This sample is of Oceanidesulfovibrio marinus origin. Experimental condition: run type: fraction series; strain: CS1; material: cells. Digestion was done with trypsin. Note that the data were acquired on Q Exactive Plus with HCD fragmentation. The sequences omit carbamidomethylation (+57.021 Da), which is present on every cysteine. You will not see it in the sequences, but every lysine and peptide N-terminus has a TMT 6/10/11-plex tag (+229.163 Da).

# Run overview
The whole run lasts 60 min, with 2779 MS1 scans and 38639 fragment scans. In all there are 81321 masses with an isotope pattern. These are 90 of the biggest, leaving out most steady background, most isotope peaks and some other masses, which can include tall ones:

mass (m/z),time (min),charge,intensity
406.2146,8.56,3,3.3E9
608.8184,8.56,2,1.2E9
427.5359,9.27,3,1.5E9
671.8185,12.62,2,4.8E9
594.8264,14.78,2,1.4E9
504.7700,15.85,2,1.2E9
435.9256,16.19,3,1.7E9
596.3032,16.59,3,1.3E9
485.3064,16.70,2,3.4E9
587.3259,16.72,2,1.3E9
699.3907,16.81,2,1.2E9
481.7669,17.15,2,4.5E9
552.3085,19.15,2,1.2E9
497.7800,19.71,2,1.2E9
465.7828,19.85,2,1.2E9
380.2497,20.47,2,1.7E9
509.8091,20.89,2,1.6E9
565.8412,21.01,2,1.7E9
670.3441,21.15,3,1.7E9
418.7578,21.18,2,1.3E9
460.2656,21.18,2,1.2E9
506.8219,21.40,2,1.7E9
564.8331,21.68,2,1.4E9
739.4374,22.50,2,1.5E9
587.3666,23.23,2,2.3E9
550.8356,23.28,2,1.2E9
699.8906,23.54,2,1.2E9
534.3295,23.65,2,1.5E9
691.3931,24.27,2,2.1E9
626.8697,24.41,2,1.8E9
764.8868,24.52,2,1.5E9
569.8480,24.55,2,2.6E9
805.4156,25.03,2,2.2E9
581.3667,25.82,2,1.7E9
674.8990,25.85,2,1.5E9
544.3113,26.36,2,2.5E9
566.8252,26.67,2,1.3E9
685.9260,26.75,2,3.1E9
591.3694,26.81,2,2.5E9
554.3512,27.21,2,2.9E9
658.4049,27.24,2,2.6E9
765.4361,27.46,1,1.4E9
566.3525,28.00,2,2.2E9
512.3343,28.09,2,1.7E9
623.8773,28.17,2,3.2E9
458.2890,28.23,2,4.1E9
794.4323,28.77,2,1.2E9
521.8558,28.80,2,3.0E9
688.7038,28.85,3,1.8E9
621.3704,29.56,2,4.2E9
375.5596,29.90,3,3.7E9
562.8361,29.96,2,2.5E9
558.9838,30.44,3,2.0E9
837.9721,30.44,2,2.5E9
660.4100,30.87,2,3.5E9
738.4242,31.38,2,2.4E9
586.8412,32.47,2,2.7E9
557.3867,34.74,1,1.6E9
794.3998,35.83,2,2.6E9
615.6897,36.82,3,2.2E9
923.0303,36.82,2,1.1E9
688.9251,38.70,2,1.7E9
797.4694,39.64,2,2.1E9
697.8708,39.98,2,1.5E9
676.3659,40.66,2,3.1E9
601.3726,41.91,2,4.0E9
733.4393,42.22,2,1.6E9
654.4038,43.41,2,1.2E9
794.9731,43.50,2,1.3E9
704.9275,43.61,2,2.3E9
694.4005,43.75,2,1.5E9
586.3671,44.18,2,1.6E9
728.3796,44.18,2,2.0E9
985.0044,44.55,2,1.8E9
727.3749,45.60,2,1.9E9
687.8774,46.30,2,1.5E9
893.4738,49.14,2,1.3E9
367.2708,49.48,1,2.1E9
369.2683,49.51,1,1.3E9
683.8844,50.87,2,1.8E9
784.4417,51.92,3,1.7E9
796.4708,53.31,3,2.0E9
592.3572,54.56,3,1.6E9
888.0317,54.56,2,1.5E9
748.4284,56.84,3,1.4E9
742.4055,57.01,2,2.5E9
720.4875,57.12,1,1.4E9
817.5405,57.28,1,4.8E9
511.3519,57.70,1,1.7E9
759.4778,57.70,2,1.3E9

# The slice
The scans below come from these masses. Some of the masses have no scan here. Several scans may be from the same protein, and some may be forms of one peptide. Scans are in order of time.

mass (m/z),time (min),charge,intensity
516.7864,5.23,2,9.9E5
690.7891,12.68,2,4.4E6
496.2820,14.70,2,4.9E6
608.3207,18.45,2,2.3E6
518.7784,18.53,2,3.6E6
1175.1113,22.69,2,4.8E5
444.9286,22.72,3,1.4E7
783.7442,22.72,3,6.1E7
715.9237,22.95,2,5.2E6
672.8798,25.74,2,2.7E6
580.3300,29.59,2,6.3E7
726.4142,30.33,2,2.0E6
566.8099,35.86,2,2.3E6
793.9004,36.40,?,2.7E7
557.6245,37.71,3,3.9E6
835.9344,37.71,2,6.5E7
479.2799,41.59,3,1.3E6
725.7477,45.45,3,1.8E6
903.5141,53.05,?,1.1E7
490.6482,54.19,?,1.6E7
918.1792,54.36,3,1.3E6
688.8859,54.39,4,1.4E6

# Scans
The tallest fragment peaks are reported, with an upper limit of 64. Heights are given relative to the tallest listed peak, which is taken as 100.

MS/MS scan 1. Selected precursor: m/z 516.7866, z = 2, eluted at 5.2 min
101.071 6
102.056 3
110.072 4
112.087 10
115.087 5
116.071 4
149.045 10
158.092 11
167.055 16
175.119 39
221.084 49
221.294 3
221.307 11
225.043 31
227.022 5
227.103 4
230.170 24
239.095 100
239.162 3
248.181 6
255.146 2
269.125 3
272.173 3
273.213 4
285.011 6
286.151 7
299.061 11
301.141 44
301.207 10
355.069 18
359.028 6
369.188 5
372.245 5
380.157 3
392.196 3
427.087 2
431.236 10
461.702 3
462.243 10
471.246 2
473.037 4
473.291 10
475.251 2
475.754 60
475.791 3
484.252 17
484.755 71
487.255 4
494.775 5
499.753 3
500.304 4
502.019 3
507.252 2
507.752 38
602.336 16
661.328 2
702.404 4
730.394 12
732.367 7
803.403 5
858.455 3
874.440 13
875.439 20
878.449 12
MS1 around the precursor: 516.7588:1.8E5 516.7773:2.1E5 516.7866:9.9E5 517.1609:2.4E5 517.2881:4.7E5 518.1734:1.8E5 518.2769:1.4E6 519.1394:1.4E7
Fragment annotation:
- 101.071: Q immonium
- 102.056: E immonium
- 112.087: R-NH3 immonium
- 158.092: y1-NH3
- 175.119: y1
- 230.170: tag ion
- 273.213: a1
- 286.151: y2-NH3
- 301.207: b1
- 372.245: b2
- 431.236: y3
- 473.291: b3
- 602.336: b4
- 661.328: y5
- 702.404: a5
- 730.394: b5
- 732.367: y6
- 858.455: b6
Suggested sequence: AATEQQR (confidence 99%)

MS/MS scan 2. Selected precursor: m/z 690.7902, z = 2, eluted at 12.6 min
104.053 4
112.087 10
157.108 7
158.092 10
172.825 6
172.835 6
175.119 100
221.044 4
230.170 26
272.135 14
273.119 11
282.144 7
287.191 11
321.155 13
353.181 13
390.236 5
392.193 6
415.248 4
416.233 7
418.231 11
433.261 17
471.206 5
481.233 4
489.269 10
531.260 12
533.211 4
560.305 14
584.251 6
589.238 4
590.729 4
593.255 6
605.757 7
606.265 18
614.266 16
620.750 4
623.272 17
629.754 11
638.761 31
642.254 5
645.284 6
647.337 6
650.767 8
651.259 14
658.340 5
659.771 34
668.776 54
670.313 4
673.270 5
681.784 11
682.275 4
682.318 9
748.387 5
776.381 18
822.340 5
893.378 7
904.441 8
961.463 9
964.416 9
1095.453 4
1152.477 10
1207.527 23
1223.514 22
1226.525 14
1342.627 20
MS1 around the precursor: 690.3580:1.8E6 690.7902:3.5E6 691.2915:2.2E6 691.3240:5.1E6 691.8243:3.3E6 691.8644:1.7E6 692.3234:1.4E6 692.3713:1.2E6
Fragment annotation: no assignments
Suggested sequence: none found
Part of the spectrum fits: GMAASEQGMDR/2 at m/z 691.32, with y1 175.119, b2 418.231, b3 489.269, b4 560.305, y5 606.265, b5 647.337, b6 776.381, y7 822.340, y8 893.378, b7 904.441, b8 961.463, y9 964.416, y10 1095.453, b10 1207.527

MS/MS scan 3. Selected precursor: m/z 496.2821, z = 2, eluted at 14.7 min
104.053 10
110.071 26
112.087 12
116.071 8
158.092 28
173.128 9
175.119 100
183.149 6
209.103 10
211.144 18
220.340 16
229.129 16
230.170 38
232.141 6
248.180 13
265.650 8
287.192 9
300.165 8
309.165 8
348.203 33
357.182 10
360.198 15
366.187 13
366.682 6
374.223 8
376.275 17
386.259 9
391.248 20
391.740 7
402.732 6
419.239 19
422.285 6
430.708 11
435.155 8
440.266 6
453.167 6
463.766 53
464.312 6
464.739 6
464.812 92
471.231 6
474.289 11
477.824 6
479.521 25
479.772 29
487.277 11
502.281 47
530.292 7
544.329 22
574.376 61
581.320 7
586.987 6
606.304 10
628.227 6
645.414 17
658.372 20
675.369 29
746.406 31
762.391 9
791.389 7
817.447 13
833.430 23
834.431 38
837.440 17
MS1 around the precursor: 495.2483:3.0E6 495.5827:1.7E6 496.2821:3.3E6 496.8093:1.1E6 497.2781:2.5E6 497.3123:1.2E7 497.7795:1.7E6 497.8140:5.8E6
Fragment annotation:
- 104.053: M immonium
- 112.087: R-NH3 immonium
- 158.092: y1-NH3
- 175.119: y1
- 229.129: y2-NH3
- 230.170: tag ion
- 287.192: b1
- 300.165: y3-NH3
- 386.259: b2
- 487.277: precursor-H2O 2+
- 544.329: b4
- 606.304: y6
- 675.369: b5
- 746.406: b6
- 817.447: b7
Suggested sequence: GVSAMAAR (confidence 99%)

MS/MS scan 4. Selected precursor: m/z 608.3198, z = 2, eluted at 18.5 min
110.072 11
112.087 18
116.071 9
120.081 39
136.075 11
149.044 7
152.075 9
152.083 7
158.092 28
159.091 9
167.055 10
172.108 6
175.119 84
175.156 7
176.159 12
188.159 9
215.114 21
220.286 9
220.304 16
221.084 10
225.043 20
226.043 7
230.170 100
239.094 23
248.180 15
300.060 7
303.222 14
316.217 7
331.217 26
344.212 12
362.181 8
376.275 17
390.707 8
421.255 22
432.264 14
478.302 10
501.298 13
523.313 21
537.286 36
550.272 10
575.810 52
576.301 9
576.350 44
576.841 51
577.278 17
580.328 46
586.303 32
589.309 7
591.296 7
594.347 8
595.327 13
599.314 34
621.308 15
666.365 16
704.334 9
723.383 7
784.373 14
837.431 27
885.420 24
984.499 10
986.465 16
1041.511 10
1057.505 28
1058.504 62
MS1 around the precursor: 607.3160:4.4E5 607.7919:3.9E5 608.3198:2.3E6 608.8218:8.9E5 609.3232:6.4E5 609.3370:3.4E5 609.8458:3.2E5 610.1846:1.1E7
Fragment annotation:
- 112.087: R-NH3 immonium
- 120.081: F immonium
- 136.075: Y immonium
- 158.092: y1-NH3
- 175.119: y1
- 215.114: y2-NH3
- 230.170: tag ion
- 303.222: a1
- 331.217: b1
- 362.181: y3-NH3
- 432.264: b2
- 550.272: y6
- 595.327: b3
- 599.314: precursor-H2O 2+
- 621.308: y7
- 666.365: b4
- 723.383: b5
- 784.373: y8
- 837.431: b7
- 885.420: y9
- 984.499: b8
- 1041.511: b9
Suggested sequence: TTYAGGGFGR (confidence 99%)

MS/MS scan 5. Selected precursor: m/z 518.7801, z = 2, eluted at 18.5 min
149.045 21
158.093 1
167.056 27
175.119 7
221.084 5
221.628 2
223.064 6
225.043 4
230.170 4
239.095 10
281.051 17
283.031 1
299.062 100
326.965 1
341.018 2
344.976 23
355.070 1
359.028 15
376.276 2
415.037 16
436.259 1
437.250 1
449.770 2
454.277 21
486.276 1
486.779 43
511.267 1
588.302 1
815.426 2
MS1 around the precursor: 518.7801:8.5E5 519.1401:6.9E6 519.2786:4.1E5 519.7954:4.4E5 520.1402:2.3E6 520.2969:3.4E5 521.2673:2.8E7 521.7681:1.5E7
Fragment annotation:
- 158.093: y1-NH3
- 175.119: y1
- 230.170: tag ion
- 486.779: precursor-CH4SO 2+
- 588.302: b4-CH4SO
Suggested sequence: SMM[+15.9949]GPLR (confidence 35%) or SM[+15.9949]MGPLR (confidence 20%) or anything else (confidence 45%)
Same sequence; the site is what is uncertain.

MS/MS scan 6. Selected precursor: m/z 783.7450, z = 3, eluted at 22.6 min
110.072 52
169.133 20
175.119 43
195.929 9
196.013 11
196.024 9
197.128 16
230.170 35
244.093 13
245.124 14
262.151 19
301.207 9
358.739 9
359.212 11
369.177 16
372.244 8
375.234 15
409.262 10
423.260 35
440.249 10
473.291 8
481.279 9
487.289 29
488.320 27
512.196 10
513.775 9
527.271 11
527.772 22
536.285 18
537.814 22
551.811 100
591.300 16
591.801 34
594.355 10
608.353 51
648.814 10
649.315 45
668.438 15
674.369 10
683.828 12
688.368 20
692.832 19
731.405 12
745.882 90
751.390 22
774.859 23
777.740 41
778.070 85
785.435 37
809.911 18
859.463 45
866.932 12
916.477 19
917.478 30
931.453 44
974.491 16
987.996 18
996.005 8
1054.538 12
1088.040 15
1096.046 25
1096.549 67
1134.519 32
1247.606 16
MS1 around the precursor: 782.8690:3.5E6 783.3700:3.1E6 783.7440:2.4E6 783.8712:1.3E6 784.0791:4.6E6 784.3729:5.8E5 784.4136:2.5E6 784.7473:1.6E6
Fragment annotation:
- 175.119: y1
- 230.170: tag ion
- 244.093: DQ internal
- 245.124: y2-NH3
- 262.151: y2
- 358.739: b2 2+
- 359.212: b1
- 375.234: y3
- 423.260: b3 2+
- 487.289: b4 2+
- 488.320: y4
- 551.811: b5 2+
- 608.353: b6 2+
- 688.368: b7 2+
- 731.405: y6
- 745.882: b8 2+
- 777.740: precursor-H2O 3+
- 778.070: precursor-NH3 3+
- 809.911: b9 2+
- 859.463: y7
- 866.932: b10 2+
- 931.453: b11 2+
- 974.491: y8
- 987.996: b12 2+
- 996.005: y14 2+
- 1134.519: y9
- 1247.606: y10
Suggested sequence: EKEQEICDQNEIISR (confidence 99%)

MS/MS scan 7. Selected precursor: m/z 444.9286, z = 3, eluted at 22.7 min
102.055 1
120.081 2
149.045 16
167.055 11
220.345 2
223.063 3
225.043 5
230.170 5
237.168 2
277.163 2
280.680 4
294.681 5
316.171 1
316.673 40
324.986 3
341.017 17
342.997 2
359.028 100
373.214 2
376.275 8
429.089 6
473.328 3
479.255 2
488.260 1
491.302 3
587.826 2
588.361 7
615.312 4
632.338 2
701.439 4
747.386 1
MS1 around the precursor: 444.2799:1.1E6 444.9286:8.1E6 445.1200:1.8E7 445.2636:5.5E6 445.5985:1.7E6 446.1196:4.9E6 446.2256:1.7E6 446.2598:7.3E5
Fragment annotation:
- 230.170: tag ion
- 294.681: y3 2+
- 316.673: b3 2+
- 373.214: b4 2+
- 376.275: y1
- 479.255: b6 2+
- 491.302: y2
- 615.312: b3-NH3
- 632.338: b3
- 701.439: y4
Suggested sequence: RMDIPDK (confidence 99%)

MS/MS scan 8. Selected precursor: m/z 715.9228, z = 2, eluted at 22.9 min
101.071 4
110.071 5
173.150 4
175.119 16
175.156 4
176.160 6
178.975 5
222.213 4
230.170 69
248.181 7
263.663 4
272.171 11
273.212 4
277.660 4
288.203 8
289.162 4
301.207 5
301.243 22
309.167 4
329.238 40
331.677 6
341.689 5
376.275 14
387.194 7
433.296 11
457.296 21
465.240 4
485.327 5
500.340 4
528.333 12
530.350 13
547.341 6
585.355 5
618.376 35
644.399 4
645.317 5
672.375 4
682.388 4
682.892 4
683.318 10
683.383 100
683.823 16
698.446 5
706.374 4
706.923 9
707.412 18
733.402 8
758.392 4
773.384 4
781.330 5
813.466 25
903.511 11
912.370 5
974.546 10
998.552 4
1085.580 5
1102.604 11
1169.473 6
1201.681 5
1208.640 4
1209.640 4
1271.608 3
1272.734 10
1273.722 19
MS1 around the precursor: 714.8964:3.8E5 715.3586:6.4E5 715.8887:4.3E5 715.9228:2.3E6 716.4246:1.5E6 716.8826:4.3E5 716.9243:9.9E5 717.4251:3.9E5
Fragment annotation:
- 101.071: Q immonium
- 230.170: tag ion
- 301.243: a1
- 329.238: b1
- 376.275: y1
- 433.296: y2
- 457.296: b2
- 500.340: a3
- 528.333: b3
- 547.341: y3
- 585.355: b4
- 618.376: y4
- 698.446: b5
- 706.923: precursor-H2O 2+
- 707.412: precursor-NH3 2+
- 733.402: y5
- 813.466: b6
- 903.511: y7
- 974.546: y8
- 998.552: b8
- 1085.580: y9-NH3
- 1102.604: y9
Suggested sequence: VQAGLDANGK (confidence 99%)

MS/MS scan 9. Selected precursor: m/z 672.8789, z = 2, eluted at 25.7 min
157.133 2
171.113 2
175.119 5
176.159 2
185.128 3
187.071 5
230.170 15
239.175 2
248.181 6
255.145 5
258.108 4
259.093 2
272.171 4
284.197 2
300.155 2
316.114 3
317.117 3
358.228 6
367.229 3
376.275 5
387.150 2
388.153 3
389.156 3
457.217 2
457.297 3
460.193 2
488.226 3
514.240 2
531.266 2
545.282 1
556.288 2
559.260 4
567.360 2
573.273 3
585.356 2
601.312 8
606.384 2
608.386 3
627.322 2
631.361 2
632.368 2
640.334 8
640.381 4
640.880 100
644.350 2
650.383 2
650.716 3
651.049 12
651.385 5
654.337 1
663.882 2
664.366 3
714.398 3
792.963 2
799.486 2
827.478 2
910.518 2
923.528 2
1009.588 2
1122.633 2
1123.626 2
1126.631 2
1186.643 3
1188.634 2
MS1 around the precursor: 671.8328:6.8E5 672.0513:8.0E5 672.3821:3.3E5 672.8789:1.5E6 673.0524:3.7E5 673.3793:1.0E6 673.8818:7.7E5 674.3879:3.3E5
Fragment annotation:
- 175.119: y1
- 230.170: tag ion
- 255.145: y2-NH3
- 272.171: y2
- 358.228: b1
- 457.297: b2
- 567.360: y5-CH4SO
- 585.356: b3
- 631.361: y5
- 640.880: precursor-CH4SO 2+
- 664.366: precursor-NH3 2+
- 714.398: b4
- 799.486: a5
- 827.478: b5
- 910.518: b6-CH4SO
- 923.528: y8-CH4SO
- 1009.588: b7-CH4SO
Suggested sequence: QVQEIM[+15.9949]VPR (confidence 90%)

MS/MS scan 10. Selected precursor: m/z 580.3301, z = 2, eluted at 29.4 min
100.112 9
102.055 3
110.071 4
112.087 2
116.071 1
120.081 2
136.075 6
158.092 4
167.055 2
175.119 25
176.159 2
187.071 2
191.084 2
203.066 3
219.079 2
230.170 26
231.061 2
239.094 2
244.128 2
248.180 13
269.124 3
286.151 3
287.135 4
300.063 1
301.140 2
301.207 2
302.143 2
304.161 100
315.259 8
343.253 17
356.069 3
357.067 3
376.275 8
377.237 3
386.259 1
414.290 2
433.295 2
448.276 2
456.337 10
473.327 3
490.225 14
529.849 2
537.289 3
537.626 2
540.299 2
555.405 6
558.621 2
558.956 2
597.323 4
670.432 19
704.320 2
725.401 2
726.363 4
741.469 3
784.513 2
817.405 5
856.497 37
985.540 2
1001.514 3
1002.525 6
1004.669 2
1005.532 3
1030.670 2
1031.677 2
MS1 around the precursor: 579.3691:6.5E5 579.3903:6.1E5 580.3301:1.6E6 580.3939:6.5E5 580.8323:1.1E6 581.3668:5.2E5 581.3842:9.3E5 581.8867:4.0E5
Fragment annotation:
- 102.055: E immonium
- 112.087: R-NH3 immonium
- 158.092: y1-NH3
- 175.119: y1
- 187.071: DA internal
- 230.170: tag ion
- 286.151: y2-H2O
- 287.135: y2-NH3
- 304.161: y2
- 315.259: a1
- 343.253: b1
- 456.337: b2
- 490.225: y4
- 555.405: b3
- 670.432: b4
- 704.320: y6
- 741.469: b5
- 817.405: y7
- 856.497: b6
- 985.540: b7
Suggested sequence: LLVDADER (confidence 99%)

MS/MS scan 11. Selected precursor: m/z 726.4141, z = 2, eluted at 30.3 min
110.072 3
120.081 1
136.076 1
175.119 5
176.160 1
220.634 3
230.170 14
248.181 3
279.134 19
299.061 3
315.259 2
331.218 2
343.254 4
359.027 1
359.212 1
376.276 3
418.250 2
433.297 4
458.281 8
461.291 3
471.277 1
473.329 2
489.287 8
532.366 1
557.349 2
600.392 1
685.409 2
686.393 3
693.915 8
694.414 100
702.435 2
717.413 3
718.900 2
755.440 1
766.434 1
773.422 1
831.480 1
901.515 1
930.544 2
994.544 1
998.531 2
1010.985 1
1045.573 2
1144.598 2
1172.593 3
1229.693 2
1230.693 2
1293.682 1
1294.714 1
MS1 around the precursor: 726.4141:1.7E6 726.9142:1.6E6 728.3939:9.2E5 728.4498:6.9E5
Fragment annotation:
- 230.170: tag ion
- 315.259: a1
- 343.254: b1
- 376.276: y1
- 433.297: y2
- 458.281: b2
- 532.366: y3
- 557.349: b3
- 686.393: b4
- 694.414: precursor-CH4SO 2+
- 702.435: y5-CH4SO
- 717.413: precursor-H2O 2+
- 766.434: y5
- 773.422: b5
- 831.480: y6-CH4SO
- 930.544: y7-CH4SO
- 994.544: y7
- 1045.573: y8-CH4SO
Suggested sequence: IDVESM[+15.9949]VGK (confidence 90%)

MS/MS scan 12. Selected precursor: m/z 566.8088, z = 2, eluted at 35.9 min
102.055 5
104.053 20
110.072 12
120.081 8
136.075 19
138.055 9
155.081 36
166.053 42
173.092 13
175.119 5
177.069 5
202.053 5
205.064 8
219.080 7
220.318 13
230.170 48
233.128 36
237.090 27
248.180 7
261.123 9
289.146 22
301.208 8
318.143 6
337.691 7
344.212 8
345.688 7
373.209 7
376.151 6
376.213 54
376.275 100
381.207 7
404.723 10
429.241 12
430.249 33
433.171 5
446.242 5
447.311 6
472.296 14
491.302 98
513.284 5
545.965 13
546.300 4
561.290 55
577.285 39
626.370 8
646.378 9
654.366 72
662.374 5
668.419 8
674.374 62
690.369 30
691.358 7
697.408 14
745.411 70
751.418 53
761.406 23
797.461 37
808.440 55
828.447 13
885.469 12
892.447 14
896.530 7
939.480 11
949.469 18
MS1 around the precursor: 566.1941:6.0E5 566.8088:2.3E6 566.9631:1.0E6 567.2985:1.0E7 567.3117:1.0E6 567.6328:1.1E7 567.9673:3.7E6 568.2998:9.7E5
Fragment annotation:
- 102.055: E immonium
- 104.053: M immonium
- 166.053: y1
- 173.092: y2-CH4SO
- 219.080: y2-H2O
- 230.170: tag ion
- 237.090: y2
- 472.296: b2
- 668.419: b4
- 797.461: b5
- 896.530: b6
Suggested sequence: LEPVEVAM[+15.9949] (confidence 70%) or anything else (confidence 30%)

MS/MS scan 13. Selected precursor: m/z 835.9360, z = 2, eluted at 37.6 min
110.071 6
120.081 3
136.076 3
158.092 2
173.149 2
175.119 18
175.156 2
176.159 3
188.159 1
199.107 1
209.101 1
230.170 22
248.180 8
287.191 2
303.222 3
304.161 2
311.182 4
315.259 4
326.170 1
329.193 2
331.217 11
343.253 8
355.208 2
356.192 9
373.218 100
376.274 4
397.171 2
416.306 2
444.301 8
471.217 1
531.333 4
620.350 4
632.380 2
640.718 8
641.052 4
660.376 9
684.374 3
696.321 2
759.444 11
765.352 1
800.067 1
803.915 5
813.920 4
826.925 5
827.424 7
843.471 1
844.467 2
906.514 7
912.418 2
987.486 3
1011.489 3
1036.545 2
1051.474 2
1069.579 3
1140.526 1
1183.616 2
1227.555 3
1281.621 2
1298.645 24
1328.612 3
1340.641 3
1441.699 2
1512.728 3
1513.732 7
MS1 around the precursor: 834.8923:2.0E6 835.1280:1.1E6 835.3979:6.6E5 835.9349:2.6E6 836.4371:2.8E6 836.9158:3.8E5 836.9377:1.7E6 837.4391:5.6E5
Fragment annotation:
- 120.081: F immonium
- 136.076: Y immonium
- 158.092: y1-NH3
- 175.119: y1
- 199.107: PT internal
- 230.170: tag ion
- 303.222: a1
- 331.217: b1
- 355.208: y3-H2O
- 356.192: y3-NH3
- 373.218: y3
- 416.306: a2
- 444.301: b2
- 471.217: y4-NH3
- 531.333: b3
- 632.380: a4
- 660.376: b4
- 759.444: b5
- 765.352: y6
- 826.925: precursor-H2O 2+
- 827.424: precursor-NH3 2+
- 906.514: b6
- 912.418: y7
- 1011.489: y8
- 1069.579: b7
- 1140.526: y9
- 1183.616: b8
- 1227.555: y10
- 1281.621: b9-NH3
- 1298.645: b9
- 1340.641: y11
Suggested sequence: TLSEVFYNDPTR (confidence 99%)

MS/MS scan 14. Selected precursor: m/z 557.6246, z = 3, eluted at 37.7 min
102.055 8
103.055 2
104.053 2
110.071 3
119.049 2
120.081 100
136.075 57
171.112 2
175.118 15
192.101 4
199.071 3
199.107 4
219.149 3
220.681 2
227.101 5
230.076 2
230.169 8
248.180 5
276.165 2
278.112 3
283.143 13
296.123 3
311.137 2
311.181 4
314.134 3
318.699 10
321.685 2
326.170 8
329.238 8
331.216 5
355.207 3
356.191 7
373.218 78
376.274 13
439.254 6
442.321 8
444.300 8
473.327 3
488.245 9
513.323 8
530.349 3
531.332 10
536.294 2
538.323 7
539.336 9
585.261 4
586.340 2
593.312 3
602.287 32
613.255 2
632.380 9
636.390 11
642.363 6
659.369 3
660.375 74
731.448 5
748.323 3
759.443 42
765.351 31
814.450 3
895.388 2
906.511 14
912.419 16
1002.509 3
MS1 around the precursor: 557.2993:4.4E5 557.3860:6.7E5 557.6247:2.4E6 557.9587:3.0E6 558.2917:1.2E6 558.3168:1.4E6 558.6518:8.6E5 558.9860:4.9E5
Same neutral mass as scan 13, at another charge and at about the same time. Shared peaks include that scan's b3, b4, b5, b6, y1, y3, y6 and y7.
Fragment annotation:
- 102.055: E immonium
- 120.081: F immonium
- 136.075: Y immonium
- 171.112: PT-CO internal
- 175.118: y1
- 199.107: PT internal
- 230.076: ND internal
- 230.169: tag ion
- 276.165: y2
- 278.112: YN internal
- 283.143: FY-CO internal
- 296.123: DPT-H2O internal
- 311.137: FY internal
- 314.134: DPT internal
- 331.216: b1
- 355.207: y3-H2O
- 356.191: y3-NH3
- 373.218: y3
- 444.300: b2
- 488.245: y4
- 513.323: b3-H2O
- 531.332: b3
- 585.261: y5-NH3
- 602.287: y5
- 632.380: a4
- 642.363: b4-H2O
- 660.375: b4
- 731.448: a5
- 748.323: y6-NH3
- 759.443: b5
- 765.351: y6
- 895.388: y7-NH3
- 906.511: b6
- 912.419: y7
Suggested sequence: TLSEVFYNDPTR (confidence 99%)

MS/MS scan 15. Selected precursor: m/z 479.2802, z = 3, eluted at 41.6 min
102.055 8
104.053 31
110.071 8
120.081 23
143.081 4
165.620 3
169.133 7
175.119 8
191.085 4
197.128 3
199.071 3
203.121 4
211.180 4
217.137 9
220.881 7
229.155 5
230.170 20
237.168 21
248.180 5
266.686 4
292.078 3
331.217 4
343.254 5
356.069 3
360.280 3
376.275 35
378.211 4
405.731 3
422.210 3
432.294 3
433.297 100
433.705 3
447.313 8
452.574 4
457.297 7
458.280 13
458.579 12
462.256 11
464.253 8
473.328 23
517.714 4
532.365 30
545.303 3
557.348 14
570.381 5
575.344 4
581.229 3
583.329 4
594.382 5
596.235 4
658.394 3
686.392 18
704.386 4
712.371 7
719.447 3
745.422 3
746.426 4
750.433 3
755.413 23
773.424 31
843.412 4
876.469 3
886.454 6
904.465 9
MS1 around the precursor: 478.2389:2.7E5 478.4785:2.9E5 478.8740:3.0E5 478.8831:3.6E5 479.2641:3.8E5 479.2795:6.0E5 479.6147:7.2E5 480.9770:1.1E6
Against scan 11, the neutral mass is about 15.99 Da lighter. Recurring here: scan 11's b1, b2, b3, b4, b5, y1, y2 and y3. Moved by the same mass: that scan's y5 to 750.433.
Fragment annotation:
- 102.055: E immonium
- 104.053: M immonium
- 230.170: tag ion
- 266.686: y3 2+
- 343.254: b1
- 376.275: y1
- 433.297: y2
- 458.280: b2
- 532.365: y3
- 557.348: b3
- 658.394: a4
- 686.392: b4
- 750.433: y5
- 755.413: b5-H2O
- 773.424: b5
- 876.469: a6
- 886.454: b6-H2O
- 904.465: b6
Suggested sequence: IDVESMVGK (confidence 99%)

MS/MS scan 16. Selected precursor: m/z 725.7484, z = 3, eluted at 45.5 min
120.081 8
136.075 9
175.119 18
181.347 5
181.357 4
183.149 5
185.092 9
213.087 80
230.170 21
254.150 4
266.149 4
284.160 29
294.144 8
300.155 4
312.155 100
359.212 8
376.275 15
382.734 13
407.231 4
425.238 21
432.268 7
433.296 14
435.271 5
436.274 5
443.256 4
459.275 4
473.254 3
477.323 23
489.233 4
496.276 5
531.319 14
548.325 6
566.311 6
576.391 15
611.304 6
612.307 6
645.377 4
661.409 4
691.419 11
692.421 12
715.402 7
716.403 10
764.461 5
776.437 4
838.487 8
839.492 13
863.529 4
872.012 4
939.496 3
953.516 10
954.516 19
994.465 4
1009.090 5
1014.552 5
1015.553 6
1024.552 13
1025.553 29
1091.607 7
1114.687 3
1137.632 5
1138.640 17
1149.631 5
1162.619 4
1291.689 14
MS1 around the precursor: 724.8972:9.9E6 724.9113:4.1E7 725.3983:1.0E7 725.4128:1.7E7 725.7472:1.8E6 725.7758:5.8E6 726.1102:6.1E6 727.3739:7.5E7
Fragment annotation:
- 136.075: Y immonium
- 230.170: tag ion
- 266.149: y3-NH3 2+
- 376.275: y1
- 382.734: b5 2+
- 432.268: b6 2+
- 433.296: y2
- 548.325: y3
- 566.311: y8-H2O 2+
- 661.409: y4
- 764.461: b5
- 776.437: y5
- 863.529: b6
- 939.496: y6
- 1149.631: y8
Suggested sequence: HVLANVYPLYDLDGK (confidence 90%)

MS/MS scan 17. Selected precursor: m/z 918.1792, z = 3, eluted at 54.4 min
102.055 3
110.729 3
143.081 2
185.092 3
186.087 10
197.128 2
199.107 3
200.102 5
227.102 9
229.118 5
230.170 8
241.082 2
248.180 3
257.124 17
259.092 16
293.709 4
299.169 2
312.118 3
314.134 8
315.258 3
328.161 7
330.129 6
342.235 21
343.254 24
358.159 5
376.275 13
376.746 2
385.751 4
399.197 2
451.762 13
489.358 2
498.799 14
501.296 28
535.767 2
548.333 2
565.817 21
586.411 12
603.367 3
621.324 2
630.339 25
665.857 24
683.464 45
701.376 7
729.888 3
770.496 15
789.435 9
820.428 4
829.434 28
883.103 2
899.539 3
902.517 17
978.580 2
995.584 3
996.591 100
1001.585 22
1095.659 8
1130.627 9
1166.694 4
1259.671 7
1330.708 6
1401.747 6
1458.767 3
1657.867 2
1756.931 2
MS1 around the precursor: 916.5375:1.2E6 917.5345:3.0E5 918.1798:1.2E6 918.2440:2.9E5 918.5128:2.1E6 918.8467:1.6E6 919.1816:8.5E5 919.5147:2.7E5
Fragment annotation:
- 102.055: E immonium
- 143.081: AA internal
- 185.092: SP internal
- 186.087: GQ internal
- 197.128: VP internal
- 199.107: PE-CO internal
- 200.102: QA internal
- 227.102: PE internal
- 229.118: VE internal
- 230.170: tag ion
- 241.082: EE-H2O internal
- 257.124: AGQ internal
- 259.092: EE internal
- 293.709: y3 2+
- 299.169: QAV internal
- 312.118: EEA-H2O internal
- 314.134: PES internal
- 315.258: a1
- 328.161: AAGQ internal
- 330.129: EEA internal
- 342.235: y4 2+
- 343.254: b1
- 358.159: VEE internal
- 376.275: y1
- 376.746: y5-H2O 2+
- 385.751: y5 2+
- 489.358: y2
- 498.799: y7 2+
- 548.333: y8 2+
- 586.411: y3
- 603.367: b3
- 621.324: PESPPL internal
- 683.464: y4
- 770.496: y5
- 789.435: b5
- 899.539: y6
- 902.517: b6
- 978.580: y7-H2O
- 996.591: y7
- 1001.585: b7
- 1095.659: y8
- 1130.627: b8
- 1166.694: y9
- 1259.671: b9
- 1330.708: b10
- 1401.747: b11
- 1458.767: b12
- 1657.867: b14
- 1756.931: b15
Suggested sequence: IPYGELVEEAAGQAVPESPPLK (confidence 99%)

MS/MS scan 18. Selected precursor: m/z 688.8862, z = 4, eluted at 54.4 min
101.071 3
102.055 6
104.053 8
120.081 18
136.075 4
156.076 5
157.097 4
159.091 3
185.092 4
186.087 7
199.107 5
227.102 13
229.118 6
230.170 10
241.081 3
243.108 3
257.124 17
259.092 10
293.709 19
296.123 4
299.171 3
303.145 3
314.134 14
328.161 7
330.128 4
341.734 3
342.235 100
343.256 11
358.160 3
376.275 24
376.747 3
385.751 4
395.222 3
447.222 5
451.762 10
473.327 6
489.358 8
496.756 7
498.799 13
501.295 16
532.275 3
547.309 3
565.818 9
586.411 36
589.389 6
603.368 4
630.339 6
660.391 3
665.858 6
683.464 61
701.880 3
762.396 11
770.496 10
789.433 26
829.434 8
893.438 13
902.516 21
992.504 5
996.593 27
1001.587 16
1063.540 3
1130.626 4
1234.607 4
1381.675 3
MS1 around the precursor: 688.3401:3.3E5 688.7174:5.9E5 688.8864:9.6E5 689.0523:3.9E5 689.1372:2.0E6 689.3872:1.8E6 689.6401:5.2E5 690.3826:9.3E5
Same neutral mass as scan 17, in a different charge state and at about the same time. The peaks in common include scan 17's y3, y3 2+, y4, y4 2+, y5, y5 2+, y7 and y7 2+.
Fragment annotation:
- 101.071: Q immonium
- 102.055: E immonium
- 136.075: Y immonium
- 157.097: SP-CO internal
- 185.092: SP internal
- 186.087: GQ internal
- 199.107: PE-CO internal
- 227.102: PE internal
- 229.118: VE internal
- 230.170: tag ion
- 241.081: EE-H2O internal
- 257.124: AGQ internal
- 259.092: EE internal
- 293.709: y3 2+
- 296.123: PES-H2O internal
- 299.171: QAV internal
- 314.134: PES internal
- 328.161: AAGQ internal
- 330.128: EEA internal
- 342.235: y4 2+
- 343.256: b1
- 358.160: VEE internal
- 376.275: y1
- 376.747: y5-H2O 2+
- 385.751: y5 2+
- 489.358: y2
- 498.799: y7 2+
- 586.411: y3
- 603.368: b3
- 660.391: b4
- 683.464: y4
- 770.496: y5
- 789.433: b5
- 902.516: b6
- 996.593: y7
- 1001.587: b7
- 1130.626: b8
Suggested sequence: IPYGELVEEAAGQAVPESPPLK (confidence 99%)

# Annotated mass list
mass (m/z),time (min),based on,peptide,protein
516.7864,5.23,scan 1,AATEQQR,Chemotaxis protein (A0A6P1ZG52)
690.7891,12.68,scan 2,unlabelled,-
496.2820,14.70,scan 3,GVSAMAAR,Chemotaxis protein (A0A6P1ZG52)
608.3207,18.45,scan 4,TTYAGGGFGR,Xanthine dehydrogenase family protein molybdopterin-binding subunit (A0ABX6NE80)
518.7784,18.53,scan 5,SMM[+15.9949]GPLR (only a guess),"Xanthine dehydrogenase family protein molybdopterin-binding subunit (A0ABX6NE80), if the peptide is right"
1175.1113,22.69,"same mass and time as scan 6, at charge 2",EKEQEICDQNEIISR,Chemotaxis protein (A0A6P1ZG52)
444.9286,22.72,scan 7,RMDIPDK,Xanthine dehydrogenase family protein molybdopterin-binding subunit (A0ABX6NE80)
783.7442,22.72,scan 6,EKEQEICDQNEIISR,Chemotaxis protein (A0A6P1ZG52)
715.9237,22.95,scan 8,VQAGLDANGK,Xanthine dehydrogenase family protein molybdopterin-binding subunit (A0ABX6NE80)
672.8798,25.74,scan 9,QVQEIM[+15.9949]VPR,HlyC/CorC family transporter (A0A6P1ZA33)
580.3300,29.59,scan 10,LLVDADER,Chemotaxis protein (A0A6P1ZG52)
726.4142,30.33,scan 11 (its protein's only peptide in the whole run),IDVESM[+15.9949]VGK,Pyridoxamine 5'-phosphate oxidase family protein (A0A6P1ZK55) (rests on one peptide)
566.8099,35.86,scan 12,LEPVEVAM[+15.9949] (uncertain),"HlyC/CorC family transporter (A0A6P1ZA33), if the peptide is right"
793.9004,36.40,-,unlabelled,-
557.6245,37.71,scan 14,TLSEVFYNDPTR,Chemotaxis protein (A0A6P1ZG52)
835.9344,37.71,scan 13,TLSEVFYNDPTR,Chemotaxis protein (A0A6P1ZG52)
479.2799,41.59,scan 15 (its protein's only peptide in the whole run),IDVESMVGK,Pyridoxamine 5'-phosphate oxidase family protein (A0A6P1ZK55) (rests on one peptide)
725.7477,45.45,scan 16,HVLANVYPLYDLDGK,Chemotaxis protein (A0A6P1ZG52)
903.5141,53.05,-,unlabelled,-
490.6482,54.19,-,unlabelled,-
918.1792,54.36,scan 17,IPYGELVEEAAGQAVPESPPLK,Xanthine dehydrogenase family protein molybdopterin-binding subunit (A0ABX6NE80)
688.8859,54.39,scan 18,IPYGELVEEAAGQAVPESPPLK,Xanthine dehydrogenase family protein molybdopterin-binding subunit (A0ABX6NE80)

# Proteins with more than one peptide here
- Scans 1, 3, 6, 10, 13, 14 and 16: 6 peptides of Chemotaxis protein (DQK91_16940, A0A6P1ZG52). These scans cover residues 63-70, 118-125, 150-161, 191-205, 221-235 and 263-269 of its 524 residues.
- Scans 4, 7, 8, 17 and 18: 4 peptides of Xanthine dehydrogenase family protein molybdopterin-binding subunit (E8L03_08220, A0ABX6NE80). These scans cover residues 153-174, 188-194, 374-383 and 427-436 of its 701 residues. Scan 5 may belong here too.